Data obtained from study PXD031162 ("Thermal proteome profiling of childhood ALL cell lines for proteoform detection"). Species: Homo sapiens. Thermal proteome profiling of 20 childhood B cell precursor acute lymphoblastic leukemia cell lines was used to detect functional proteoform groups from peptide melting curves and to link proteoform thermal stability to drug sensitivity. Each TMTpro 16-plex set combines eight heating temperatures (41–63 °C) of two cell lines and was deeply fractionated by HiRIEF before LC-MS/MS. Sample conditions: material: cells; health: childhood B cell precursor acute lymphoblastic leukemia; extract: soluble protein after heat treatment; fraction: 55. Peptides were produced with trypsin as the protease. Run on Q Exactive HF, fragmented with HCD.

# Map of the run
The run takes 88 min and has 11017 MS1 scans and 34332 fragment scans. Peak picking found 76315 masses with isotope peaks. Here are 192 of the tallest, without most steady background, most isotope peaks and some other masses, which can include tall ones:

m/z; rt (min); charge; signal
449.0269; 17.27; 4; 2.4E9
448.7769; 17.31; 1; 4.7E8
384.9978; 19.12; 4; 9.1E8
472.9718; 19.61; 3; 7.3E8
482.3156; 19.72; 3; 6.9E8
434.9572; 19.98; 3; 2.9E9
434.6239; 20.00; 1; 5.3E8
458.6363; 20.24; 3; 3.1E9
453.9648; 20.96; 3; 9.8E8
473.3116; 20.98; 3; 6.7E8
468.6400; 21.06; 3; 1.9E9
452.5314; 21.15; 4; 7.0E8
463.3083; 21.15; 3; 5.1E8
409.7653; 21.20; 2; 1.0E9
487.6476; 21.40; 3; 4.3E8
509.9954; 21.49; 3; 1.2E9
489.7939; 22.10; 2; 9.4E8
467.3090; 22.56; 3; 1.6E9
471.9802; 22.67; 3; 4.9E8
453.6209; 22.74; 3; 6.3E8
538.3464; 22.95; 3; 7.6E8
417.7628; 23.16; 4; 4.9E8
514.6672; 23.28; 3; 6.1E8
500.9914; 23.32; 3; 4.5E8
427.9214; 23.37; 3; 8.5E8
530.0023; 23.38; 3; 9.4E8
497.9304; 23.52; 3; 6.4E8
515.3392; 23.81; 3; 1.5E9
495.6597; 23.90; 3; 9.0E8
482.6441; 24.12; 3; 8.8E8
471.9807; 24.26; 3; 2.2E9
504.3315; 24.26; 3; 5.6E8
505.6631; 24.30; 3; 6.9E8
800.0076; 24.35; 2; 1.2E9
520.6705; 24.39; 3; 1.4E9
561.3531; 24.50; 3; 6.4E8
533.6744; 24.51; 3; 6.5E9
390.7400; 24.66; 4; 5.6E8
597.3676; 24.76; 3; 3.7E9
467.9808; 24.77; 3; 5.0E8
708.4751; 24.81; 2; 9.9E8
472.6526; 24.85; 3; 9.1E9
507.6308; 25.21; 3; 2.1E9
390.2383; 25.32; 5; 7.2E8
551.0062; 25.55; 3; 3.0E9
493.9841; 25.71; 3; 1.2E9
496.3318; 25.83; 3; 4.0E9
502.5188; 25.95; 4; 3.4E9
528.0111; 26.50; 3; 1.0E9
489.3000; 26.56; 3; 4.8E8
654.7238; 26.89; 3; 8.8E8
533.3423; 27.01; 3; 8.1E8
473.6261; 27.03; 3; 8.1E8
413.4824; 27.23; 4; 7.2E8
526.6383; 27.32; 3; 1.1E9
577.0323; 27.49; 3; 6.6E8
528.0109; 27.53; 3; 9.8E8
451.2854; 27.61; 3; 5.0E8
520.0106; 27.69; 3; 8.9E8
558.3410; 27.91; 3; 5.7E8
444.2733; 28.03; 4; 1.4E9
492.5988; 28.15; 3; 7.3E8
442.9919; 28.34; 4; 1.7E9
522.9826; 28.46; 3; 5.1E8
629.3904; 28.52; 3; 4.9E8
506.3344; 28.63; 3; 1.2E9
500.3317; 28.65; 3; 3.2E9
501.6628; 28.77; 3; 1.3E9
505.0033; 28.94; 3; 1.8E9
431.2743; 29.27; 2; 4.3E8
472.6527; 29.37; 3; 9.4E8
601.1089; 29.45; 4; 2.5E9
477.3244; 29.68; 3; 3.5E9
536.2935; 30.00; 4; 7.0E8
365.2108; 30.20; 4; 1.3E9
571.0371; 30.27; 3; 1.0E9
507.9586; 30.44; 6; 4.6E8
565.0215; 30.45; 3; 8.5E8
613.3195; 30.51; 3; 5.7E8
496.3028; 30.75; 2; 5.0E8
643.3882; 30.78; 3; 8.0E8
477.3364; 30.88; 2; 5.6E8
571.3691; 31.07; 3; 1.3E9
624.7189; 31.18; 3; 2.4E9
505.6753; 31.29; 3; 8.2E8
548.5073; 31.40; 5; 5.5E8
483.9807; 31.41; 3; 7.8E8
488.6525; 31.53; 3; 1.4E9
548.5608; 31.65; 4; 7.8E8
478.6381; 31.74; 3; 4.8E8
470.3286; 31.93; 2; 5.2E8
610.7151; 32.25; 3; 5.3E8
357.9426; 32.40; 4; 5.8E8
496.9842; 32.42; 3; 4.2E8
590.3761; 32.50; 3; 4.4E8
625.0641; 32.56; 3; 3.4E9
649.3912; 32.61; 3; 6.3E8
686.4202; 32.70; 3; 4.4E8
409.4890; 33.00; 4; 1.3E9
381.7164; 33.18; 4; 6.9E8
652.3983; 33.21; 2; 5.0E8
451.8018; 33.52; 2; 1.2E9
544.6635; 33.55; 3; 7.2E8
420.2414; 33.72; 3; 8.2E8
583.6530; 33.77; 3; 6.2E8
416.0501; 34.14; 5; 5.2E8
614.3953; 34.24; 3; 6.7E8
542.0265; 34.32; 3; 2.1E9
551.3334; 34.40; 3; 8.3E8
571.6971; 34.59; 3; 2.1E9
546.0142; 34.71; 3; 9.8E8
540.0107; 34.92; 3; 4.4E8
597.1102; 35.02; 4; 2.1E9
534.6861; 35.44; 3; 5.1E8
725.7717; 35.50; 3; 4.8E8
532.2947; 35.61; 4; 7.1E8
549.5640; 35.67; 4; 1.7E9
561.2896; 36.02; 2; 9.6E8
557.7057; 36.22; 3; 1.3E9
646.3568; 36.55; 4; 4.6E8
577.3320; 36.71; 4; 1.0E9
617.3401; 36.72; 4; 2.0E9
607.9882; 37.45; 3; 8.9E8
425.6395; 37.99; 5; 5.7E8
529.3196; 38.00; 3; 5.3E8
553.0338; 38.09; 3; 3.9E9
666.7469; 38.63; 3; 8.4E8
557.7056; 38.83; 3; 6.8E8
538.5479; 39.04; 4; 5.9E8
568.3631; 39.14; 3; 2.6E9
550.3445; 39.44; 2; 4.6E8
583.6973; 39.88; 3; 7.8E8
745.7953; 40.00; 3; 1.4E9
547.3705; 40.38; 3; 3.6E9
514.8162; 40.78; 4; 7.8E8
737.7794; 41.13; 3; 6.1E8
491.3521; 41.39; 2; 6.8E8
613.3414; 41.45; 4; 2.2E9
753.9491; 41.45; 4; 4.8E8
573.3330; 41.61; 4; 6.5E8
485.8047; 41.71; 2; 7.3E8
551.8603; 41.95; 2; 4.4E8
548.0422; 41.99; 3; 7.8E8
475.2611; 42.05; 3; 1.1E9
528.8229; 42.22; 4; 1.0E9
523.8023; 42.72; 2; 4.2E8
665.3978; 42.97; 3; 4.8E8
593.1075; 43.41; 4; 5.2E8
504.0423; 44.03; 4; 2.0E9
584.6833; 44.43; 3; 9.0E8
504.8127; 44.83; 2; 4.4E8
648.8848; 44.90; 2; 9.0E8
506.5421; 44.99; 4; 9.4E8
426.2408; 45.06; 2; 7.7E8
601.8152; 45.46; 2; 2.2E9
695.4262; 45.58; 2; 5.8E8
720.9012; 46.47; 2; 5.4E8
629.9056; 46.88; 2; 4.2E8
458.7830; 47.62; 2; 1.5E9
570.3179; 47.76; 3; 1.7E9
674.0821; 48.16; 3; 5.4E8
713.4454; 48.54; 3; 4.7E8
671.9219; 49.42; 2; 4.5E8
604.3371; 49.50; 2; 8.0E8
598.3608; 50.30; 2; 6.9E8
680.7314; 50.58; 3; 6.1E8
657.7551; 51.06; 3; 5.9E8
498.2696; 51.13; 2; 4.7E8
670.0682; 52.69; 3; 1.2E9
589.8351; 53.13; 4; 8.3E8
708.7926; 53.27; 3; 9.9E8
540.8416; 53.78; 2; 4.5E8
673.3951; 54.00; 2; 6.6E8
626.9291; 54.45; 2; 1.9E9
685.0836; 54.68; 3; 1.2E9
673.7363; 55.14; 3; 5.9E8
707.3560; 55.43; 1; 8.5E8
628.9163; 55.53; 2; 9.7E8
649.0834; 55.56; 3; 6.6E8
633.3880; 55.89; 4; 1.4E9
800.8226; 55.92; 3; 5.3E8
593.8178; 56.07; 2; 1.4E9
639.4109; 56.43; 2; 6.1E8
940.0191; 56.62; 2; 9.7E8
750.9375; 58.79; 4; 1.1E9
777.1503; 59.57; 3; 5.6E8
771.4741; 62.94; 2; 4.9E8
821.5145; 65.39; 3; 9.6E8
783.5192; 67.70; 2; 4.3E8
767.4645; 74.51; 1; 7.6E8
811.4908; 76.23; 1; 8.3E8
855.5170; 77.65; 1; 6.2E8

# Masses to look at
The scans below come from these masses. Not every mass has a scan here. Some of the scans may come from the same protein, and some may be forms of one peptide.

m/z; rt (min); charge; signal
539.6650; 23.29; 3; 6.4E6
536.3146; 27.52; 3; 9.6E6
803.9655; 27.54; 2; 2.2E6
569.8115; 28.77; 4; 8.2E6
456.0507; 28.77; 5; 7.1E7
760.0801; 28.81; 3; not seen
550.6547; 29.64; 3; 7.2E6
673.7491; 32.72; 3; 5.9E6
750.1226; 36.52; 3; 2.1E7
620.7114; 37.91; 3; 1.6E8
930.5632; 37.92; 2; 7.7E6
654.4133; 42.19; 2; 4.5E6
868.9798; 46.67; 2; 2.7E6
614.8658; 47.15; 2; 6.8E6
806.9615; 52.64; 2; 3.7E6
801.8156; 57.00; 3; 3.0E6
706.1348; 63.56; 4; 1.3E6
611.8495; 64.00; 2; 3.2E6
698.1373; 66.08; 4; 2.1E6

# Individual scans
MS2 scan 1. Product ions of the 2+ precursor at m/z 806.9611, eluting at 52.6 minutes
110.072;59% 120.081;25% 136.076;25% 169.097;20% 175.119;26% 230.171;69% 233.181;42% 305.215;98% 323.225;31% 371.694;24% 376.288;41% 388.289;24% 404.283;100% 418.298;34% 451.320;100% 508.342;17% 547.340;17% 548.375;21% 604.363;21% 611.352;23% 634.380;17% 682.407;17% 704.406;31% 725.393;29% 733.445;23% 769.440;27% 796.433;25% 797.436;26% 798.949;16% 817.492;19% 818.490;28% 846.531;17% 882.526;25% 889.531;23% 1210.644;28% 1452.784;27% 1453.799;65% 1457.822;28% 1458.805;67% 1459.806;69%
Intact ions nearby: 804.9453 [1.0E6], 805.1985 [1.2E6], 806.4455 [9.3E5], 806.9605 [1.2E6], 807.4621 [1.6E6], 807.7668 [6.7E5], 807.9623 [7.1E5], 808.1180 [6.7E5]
Peak labels: b1 = 404.28 | y1 = 451.32 | cleaved tag = 305.22 | a1 = 376.29 | b3 = 704.41 | y3 = 725.39 | y4 iso1 = 797.44 | y4 = 796.43 | y2 = 611.35 | b4 = 817.49
ID: (+304.21)-VWNLANC(+57.02)K(+304.21)
Estimated confidence: 99%

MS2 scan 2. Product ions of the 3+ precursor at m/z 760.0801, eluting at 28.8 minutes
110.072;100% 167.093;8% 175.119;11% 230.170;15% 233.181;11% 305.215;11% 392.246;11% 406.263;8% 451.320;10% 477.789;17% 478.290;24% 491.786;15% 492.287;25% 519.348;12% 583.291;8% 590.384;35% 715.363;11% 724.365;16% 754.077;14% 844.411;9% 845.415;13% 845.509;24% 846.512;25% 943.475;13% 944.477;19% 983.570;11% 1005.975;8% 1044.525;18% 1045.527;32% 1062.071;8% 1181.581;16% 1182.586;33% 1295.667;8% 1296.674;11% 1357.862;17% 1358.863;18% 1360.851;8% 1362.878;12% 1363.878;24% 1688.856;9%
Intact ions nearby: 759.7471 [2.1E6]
Peak labels: imm. H = 110.07 | b3 = 590.38 | y9 iso1 = 1182.59 | y8 iso1 = 1045.53 | b7 2+ iso1 = 492.29 | b6 iso1 = 846.51 | b6 = 845.51 | y7 iso1 = 944.48 | y8 = 1044.53 | y9 = 1181.58 | b7 2+ = 491.79 | y7 = 943.48 | y6 iso1 = 845.42 | b2 = 519.35 | y5 = 715.36 | y1 = 175.12 | cleaved tag = 305.22 | y6 = 844.41 | b1 = 406.26
ID: (+304.21)-TIAPTGHLHTVEFHQQR with an M+2 precursor
Estimated confidence: 99%

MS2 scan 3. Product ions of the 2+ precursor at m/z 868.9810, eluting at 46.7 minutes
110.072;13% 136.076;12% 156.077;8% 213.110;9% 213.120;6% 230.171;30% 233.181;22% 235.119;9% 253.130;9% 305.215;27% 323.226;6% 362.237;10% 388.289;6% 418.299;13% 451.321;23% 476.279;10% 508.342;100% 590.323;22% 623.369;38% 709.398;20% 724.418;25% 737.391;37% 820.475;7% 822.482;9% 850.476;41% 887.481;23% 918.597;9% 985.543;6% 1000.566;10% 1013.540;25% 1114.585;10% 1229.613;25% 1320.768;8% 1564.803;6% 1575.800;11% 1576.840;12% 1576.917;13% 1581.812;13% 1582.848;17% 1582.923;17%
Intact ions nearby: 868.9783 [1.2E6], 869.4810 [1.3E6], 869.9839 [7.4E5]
Peak labels: y2 = 508.34 | b5 = 850.48 | y3 = 623.37 | b4 = 737.39 | cleaved tag = 305.22 | b6 = 1013.54 | y4 = 724.42 | b8 = 1229.61 | y5 = 887.48 | y1 = 451.32 | b3 = 590.32 | a4 = 709.40 | imm. Y = 136.08 | b1 = 362.24 | b2 = 476.28 | y6 = 1000.57 | b7 = 1114.59 | a5 = 822.48 | a6 = 985.54
ID: (+304.21)-GNNFLYTN(+0.98)GK(+304.21)
Estimated confidence: 99%

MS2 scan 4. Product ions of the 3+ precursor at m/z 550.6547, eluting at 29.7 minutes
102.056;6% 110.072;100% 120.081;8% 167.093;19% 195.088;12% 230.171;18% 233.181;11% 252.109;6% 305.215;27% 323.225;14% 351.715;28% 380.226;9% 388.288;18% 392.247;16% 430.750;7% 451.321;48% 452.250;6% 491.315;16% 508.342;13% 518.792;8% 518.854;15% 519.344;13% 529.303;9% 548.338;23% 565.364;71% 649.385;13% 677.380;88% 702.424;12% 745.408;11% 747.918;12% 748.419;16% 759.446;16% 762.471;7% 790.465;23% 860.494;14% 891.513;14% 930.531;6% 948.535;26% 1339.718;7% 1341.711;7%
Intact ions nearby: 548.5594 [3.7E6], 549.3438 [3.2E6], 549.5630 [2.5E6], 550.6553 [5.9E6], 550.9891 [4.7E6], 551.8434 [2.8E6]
Peak labels: imm. H = 110.07 | b4 = 677.38 | y2 = 565.36 | y1 = 451.32 | y3 2+ = 351.72 | cleaved tag = 305.22 | b7 = 948.54 | b3 = 548.34 | b5 = 790.47 | internal GH-CO = 167.09 | y4 = 759.45 | b1 = 392.25 | b2 = 491.32 | b6 = 891.51 | y5 = 860.49 | a4 = 649.39 | y3 = 702.42 | internal GH = 195.09 | y4 2+ = 380.23 | y5 2+ = 430.75 | a5 = 762.47 | imm. E = 102.06 | internal HN = 252.11 | b7-H2O = 930.53
ID: (+304.21)-SVGEITGHNK(+304.21)
Estimated confidence: 99%

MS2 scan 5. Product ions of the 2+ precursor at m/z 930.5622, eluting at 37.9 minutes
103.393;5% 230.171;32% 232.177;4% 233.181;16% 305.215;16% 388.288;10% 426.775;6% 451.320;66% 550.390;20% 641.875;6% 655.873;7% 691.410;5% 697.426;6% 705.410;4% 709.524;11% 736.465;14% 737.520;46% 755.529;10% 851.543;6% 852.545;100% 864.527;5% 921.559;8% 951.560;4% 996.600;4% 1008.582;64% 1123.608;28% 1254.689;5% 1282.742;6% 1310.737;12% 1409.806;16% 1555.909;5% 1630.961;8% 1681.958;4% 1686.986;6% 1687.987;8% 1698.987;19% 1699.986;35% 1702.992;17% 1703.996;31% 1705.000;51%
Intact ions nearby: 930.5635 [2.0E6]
Peak labels: b2 = 852.55 | y1 = 451.32 | y6 = 1008.58 | b1 = 737.52 | y7 = 1123.61 | y2 = 550.39 | cleaved tag = 305.22 | b7 = 1409.81 | y3 = 736.47 | b6 = 1310.74 | a1 = 709.52 | prec-H2O 2+ = 921.56 | b6 2+ = 655.87 | a6 = 1282.74 | y4 = 864.53 | b4 = 996.60 | b7 2+ = 705.41 | y5 = 951.56
ID: (+304.21)-K(+304.21)N(+0.98)GSQWVK(+304.21)
Estimated confidence: 99%

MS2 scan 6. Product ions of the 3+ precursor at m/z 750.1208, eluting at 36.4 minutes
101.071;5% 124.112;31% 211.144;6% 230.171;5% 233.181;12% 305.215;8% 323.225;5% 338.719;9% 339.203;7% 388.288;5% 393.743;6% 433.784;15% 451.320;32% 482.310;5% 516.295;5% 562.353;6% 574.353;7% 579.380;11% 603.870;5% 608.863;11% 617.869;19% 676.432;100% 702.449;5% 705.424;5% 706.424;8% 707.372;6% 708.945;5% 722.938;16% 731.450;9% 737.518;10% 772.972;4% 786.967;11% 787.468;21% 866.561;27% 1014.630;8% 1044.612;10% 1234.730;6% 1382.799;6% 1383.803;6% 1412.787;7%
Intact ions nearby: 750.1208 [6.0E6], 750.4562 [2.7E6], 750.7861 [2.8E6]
Peak labels: y3 = 676.43 | y1 = 451.32 | b2 = 866.56 | y4-NH3 = 787.47 | b6 2+ = 617.87 | b8 2+ = 722.94 | b2 2+ = 433.78 | y2 = 579.38 | b6-H2O 2+ = 608.86 | b9 2+ = 786.97 | b1 = 737.52 | y3 2+ = 338.72 | cleaved tag = 305.22 | y6 = 1014.63 | internal PLQ = 339.20 | b5 2+ = 574.35 | y10 iso1 = 1383.80 | internal PL = 211.14 | y10 = 1382.80 | b6 = 1234.73 | y2-NH3 = 562.35 | imm. Q = 101.07 | b3 2+ = 482.31
ID: (+304.21)-K(+304.21)EPPSSPLQPQK(+304.21)
Estimated confidence: 99%

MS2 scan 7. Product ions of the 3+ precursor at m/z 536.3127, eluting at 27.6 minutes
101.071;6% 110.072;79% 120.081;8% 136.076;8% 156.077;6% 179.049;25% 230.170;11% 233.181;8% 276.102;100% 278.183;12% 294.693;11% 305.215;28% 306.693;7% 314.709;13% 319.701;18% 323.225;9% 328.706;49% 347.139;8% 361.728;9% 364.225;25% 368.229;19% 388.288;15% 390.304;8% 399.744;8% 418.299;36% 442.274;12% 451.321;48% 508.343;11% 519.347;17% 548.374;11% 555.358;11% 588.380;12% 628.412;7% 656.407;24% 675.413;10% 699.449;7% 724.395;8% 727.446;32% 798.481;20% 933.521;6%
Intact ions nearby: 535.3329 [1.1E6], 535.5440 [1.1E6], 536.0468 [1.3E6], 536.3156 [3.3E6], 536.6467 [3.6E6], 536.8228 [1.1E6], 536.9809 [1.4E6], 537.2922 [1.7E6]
Peak labels: imm. H = 110.07 | b3 2+ = 328.71 | y1 = 451.32 | b1 = 418.30 | cleaved tag = 305.22 | b3 = 656.41 | b3-H2O 2+ = 319.70 | y2 = 588.38 | b2 2+ = 278.18 | b2 = 555.36 | y2 2+ = 294.69 | y3 = 675.41 | imm. F = 120.08 | a1 = 390.30 | a3 = 628.41 | y5-H2O = 933.52
ID: (+304.21)-LHTFESHK(+304.21)
Estimated confidence: 99%

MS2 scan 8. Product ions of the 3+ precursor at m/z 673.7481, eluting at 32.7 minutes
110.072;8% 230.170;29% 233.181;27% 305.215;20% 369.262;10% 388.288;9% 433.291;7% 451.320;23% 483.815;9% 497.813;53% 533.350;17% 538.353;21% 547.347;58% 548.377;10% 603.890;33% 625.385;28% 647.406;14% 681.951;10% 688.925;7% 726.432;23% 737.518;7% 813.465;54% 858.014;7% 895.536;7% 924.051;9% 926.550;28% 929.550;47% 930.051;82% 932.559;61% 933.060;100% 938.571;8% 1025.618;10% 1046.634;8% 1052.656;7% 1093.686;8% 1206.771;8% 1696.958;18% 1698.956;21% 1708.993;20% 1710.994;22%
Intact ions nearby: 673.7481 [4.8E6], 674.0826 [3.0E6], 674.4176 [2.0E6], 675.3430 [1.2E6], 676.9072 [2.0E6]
Peak labels: b4 2+ = 547.35 | y5 = 813.47 | b3 2+ = 497.81 | b5 2+ = 603.89 | y6 = 926.55 | y3 = 625.39 | y1 = 451.32 | y4 = 726.43 | y2 = 538.35 | cleaved tag = 305.22 | b6 2+ = 647.41 | y7 = 1025.62 | b1 2+ = 369.26 | b5 = 1206.77 | b4 = 1093.69 | b2 2+ = 433.29 | b7-H2O 2+ = 688.93 | b1 = 737.52
ID: (+304.21)-K(+304.21)QEVISTSSK(+304.21)
Estimated confidence: 99%

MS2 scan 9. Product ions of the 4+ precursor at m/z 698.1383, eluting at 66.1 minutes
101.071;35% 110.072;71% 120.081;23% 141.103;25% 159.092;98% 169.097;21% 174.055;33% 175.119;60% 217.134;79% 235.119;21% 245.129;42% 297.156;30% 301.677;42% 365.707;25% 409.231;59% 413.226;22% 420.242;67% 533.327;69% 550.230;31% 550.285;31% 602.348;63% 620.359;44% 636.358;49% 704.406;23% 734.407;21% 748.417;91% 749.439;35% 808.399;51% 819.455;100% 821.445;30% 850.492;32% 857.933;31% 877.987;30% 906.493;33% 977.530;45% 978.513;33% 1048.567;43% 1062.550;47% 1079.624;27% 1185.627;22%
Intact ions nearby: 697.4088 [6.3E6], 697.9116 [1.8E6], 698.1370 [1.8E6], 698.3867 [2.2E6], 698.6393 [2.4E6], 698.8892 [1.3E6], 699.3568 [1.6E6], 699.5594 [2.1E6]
Peak labels: imm. W = 159.09 | imm. H = 110.07 | y1 = 175.12 | y3 = 409.23 | y5 = 636.36 | y6 = 749.44 | y7 = 850.49 | b7 = 1079.62 | b4 = 704.41
ID: (+304.21)-GGWVYVLHPTPELWTLNLPHR
Estimated confidence: 90%

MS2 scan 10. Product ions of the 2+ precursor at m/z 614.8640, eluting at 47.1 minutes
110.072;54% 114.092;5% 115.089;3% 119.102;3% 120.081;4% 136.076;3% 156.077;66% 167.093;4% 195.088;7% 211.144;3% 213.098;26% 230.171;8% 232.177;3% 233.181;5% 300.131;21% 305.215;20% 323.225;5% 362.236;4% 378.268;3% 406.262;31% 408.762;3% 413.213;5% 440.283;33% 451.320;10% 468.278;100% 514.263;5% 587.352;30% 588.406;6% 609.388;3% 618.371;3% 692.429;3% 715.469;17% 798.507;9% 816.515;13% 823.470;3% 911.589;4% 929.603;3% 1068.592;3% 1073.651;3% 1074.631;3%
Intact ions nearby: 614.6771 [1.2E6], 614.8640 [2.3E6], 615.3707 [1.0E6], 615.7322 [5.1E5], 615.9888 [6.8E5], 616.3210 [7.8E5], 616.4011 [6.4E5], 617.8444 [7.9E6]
Peak labels: y1 = 156.08 | imm. H = 110.07 | b1 = 406.26 | y2 = 213.10 | y3 = 300.13 | cleaved tag = 305.22 | b4 = 715.47 | b5 = 816.52 | b5-H2O = 798.51 | y2-H2O = 195.09 | a3 = 588.41 | y5 = 514.26 | y4 = 413.21 | b6-H2O = 911.59 | b6 = 929.60 | internal PI = 211.14 | a1 = 378.27 | y8 = 823.47 | b8 = 1073.65
ID: (+304.21)-TPIVTLSGH
Estimated confidence: 99%

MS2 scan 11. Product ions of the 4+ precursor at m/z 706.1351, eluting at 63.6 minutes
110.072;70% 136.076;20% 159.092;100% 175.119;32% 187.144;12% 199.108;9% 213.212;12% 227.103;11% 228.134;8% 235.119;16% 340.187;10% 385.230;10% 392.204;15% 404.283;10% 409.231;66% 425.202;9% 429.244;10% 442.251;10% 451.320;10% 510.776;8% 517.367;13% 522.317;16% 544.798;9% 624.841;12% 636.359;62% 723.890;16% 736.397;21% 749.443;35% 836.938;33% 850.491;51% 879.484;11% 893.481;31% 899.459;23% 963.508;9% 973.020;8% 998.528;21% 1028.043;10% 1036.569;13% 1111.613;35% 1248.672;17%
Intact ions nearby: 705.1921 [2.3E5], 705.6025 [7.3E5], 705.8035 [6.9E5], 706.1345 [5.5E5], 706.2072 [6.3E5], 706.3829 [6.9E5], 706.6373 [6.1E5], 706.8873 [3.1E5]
Against scan 9, this peptide measures about 31.99 Da heavier. Recurring here: that scan's y1, y3, y5, y6 and y7. Moved by the same mass: scan 9's b4 to 736.40, b7 to 1111.61.
Peak labels: imm. W = 159.09 | imm. H = 110.07 | y3 = 409.23 | y5 = 636.36 | y7 = 850.49 | b7 = 1111.61 | y6 = 749.44 | b12 2+ = 836.94 | y1 = 175.12 | b13 2+ = 893.48 | b5 = 899.46 | b4 = 736.40 | b6 = 998.53 | imm. Y = 136.08 | b8 = 1248.67 | internal HP = 235.12 | b10 2+ = 723.89 | y4 = 522.32 | y3-NH3 = 392.20 | y8 = 1036.57 | b8 2+ = 624.84 | internal PE = 227.10 | internal PEL = 340.19 | b15-H2O 2+ = 1028.04 | internal PTPE = 425.20 | internal PT = 199.11 | internal LN = 228.13
ID: (+304.21)-GGW(+31.99)VYVLHPTPELWTLNLPHR
Estimated confidence: 85%

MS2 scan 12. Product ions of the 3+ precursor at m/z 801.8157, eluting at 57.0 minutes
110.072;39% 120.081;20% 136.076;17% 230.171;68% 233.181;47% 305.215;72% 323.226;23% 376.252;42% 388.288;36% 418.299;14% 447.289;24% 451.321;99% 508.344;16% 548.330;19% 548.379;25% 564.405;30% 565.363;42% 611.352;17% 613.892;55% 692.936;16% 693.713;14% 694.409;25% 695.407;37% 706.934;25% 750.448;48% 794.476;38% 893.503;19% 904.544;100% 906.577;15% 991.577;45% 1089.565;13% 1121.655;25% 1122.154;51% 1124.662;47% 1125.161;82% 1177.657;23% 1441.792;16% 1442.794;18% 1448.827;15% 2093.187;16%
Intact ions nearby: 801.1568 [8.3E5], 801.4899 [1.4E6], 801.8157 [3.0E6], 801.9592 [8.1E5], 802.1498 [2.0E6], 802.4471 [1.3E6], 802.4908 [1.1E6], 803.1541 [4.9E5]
Peak labels: y5 = 904.54 | y1 = 451.32 | cleaved tag = 305.22 | b6 2+ = 613.89 | b8 2+ = 750.45 | y6 = 991.58 | b1 = 376.25 | y2 = 565.36 | b5 = 794.48 | b4 = 695.41 | b7 2+ = 706.93 | y3 = 694.41 | b2 = 447.29 | y7 = 1177.66 | imm. F = 120.08
ID: (+304.21)-AATFVK(+304.21)WSPLENK(+304.21)
Estimated confidence: 99%

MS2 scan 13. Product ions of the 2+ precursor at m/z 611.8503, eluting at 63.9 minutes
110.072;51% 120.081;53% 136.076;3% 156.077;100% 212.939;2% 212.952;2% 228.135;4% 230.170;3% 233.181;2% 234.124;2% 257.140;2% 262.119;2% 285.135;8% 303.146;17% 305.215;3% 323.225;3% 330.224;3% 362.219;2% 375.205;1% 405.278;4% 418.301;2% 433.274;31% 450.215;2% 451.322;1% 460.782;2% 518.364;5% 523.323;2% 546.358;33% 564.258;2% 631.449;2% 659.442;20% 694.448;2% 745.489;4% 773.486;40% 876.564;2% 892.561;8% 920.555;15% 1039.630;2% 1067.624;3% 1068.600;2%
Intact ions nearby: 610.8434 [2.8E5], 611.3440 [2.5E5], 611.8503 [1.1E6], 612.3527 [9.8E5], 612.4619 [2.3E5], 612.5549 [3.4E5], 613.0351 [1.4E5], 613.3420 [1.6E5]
Peak labels: y1 = 156.08 | imm. F = 120.08 | imm. H = 110.07 | b4 = 773.49 | b2 = 546.36 | b1 = 433.27 | b3 = 659.44 | y2 = 303.15 | b5 = 920.56 | a5 = 892.56 | y2-H2O = 285.14 | a2 = 518.36 | internal LN = 228.14 | a4 = 745.49 | a1 = 405.28 | cleaved tag = 305.22 | b6 = 1067.62 | y4 = 564.26 | internal NF-CO = 234.12 | y3 = 450.22 | a3 = 631.45 | a6 = 1039.63 | internal NF = 262.12 | internal LNF = 375.21
ID: (+304.21)-QILNFFH
Estimated confidence: 99%

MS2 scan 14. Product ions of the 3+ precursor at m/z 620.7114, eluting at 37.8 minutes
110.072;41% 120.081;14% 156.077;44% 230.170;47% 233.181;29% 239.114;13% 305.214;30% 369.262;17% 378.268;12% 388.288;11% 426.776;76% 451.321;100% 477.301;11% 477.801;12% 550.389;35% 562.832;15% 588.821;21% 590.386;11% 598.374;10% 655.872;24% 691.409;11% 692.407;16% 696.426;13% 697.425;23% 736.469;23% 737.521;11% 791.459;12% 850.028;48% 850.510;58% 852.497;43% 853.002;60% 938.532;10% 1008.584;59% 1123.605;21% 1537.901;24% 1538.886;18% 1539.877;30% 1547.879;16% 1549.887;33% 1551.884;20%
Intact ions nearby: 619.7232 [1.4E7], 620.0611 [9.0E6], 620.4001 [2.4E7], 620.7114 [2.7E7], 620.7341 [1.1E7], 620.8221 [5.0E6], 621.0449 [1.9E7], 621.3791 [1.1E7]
The same neutral mass as scan 5, at another charge and at about the same time. Recurring here: scan 5's b1, b6 2+, y1, y2, y3, y6 and y7.
Peak labels: y1 = 451.32 | b2 2+ = 426.78 | y6 = 1008.58 | y2 = 550.39 | cleaved tag = 305.21 | b6 2+ = 655.87 | y3 = 736.47 | y7 = 1123.61 | b1 2+ = 369.26 | b5 2+ = 562.83 | b1 = 737.52
ID: (+304.21)-K(+304.21)N(+0.98)GSQWVK(+304.21)
Estimated confidence: 99%

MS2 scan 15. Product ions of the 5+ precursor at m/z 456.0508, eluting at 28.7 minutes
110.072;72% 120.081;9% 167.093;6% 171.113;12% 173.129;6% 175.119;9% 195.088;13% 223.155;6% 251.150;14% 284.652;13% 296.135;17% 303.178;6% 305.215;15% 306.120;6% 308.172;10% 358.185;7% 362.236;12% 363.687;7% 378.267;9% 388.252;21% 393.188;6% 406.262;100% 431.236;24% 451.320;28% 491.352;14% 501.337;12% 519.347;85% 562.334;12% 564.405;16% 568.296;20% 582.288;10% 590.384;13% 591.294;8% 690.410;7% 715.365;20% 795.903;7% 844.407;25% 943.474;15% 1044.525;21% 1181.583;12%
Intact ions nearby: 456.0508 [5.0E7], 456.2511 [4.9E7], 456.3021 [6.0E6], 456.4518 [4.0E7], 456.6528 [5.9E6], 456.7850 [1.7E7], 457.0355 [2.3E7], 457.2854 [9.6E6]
Peak labels: b1 = 406.26 | b2 = 519.35 | imm. H = 110.07 | y6 = 844.41 | y3 = 431.24 | y8 = 1044.53 | y4 = 568.30 | y5 = 715.37 | internal TGH = 296.14 | y7 = 943.47 | cleaved tag = 305.22 | a2 = 491.35 | internal HL = 251.15 | y4 2+ = 284.65 | b3 = 590.38 | internal GH = 195.09 | b2-H2O = 501.34 | y9 = 1181.58 | internal GHL = 308.17 | y9-H2O 2+ = 582.29 | y1 = 175.12 | a1 = 378.27 | imm. F = 120.08 | y9 2+ = 591.29 | y5 2+ = 358.19 | internal HL-CO = 223.16 | internal GH-CO = 167.09 | internal PTGH = 393.19 | y2 = 303.18
ID: (+304.21)-TIAPTGHLHTVEFHQQR
Estimated confidence: 99%

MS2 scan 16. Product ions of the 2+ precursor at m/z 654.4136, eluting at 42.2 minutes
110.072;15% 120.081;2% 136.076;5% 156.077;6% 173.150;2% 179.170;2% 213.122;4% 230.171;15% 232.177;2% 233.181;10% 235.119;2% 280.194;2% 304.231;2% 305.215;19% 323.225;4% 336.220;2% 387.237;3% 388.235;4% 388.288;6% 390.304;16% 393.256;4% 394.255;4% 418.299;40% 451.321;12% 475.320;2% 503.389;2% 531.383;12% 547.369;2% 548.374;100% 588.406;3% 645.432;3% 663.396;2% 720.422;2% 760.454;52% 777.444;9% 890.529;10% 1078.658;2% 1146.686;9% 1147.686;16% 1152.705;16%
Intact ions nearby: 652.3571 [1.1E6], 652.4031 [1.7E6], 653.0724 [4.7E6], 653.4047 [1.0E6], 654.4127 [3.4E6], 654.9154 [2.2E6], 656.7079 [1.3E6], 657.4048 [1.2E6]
Peak labels: y2 = 548.37 | b5 = 760.45 | b1 = 418.30 | cleaved tag = 305.22 | a1 = 390.30 | b2 = 531.38 | y1 = 451.32 | y6 = 890.53 | y5 = 777.44 | b3 = 588.41 | b4 = 645.43 | y4 = 720.42 | y3 = 663.40 | a2 = 503.39
ID: (+304.21)-IIGGDPK(+304.21)
Estimated confidence: 99%

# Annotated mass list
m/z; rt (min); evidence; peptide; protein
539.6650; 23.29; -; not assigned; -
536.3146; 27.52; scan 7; (+304.21)-LHTFESHK(+304.21); RBBP7
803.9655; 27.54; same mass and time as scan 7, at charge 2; (+304.21)-LHTFESHK(+304.21); RBBP7
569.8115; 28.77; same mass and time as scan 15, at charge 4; (+304.21)-TIAPTGHLHTVEFHQQR; TRMT61A
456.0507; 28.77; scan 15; (+304.21)-TIAPTGHLHTVEFHQQR; TRMT61A
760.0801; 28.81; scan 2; (+304.21)-TIAPTGHLHTVEFHQQR with an M+2 precursor; TRMT61A
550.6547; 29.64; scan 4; (+304.21)-SVGEITGHNK(+304.21); WDR1
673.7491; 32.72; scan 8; (+304.21)-K(+304.21)QEVISTSSK(+304.21); RACK1
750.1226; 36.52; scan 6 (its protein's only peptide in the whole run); (+304.21)-K(+304.21)EPPSSPLQPQK(+304.21); LARP4B (rests on one peptide)
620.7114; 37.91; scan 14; (+304.21)-K(+304.21)N(+0.98)GSQWVK(+304.21); ARPC1A
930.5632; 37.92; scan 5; (+304.21)-K(+304.21)N(+0.98)GSQWVK(+304.21); ARPC1A
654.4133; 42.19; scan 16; (+304.21)-IIGGDPK(+304.21); WDR1
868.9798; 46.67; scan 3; (+304.21)-GNNFLYTN(+0.98)GK(+304.21); WDR1
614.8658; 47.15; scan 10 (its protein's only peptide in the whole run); (+304.21)-TPIVTLSGH; WDR12 (rests on one peptide)
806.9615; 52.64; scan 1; (+304.21)-VWNLANC(+57.02)K(+304.21); RACK1
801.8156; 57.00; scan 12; (+304.21)-AATFVK(+304.21)WSPLENK(+304.21); ARPC1A
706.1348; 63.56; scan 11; (+304.21)-GGW(+31.99)VYVLHPTPELWTLNLPHR; TRMT61A
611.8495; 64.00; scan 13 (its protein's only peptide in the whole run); (+304.21)-QILNFFH; RIMOC1 (rests on one peptide)
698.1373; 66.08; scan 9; (+304.21)-GGWVYVLHPTPELWTLNLPHR; TRMT61A

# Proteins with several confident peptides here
- Scans 1 and 8: 2 peptides of Small ribosomal subunit protein RACK1 (RACK1, P63244). These scans cover residues 176-183 and 271-280 of its 317 residues.
- Scans 2, 9, 11 and 15: 2 peptides of tRNA (adenine(58)-N(1))-methyltransferase catalytic subunit TRMT61A (TRMT61A, Q96FX7). These scans cover residues 63-83 and 124-140 of its 289 residues.
- Scans 3, 4 and 16: 3 peptides of WD repeat-containing protein 1 (WDR1, O75083). These scans cover residues 22-38 and 138-147 of its 606 residues.
- Scans 5, 12 and 14: 2 peptides of Actin-related protein 2/3 complex subunit 1A (ARPC1A, Q92747). These scans cover residues 37-44 and 98-110 of its 370 residues.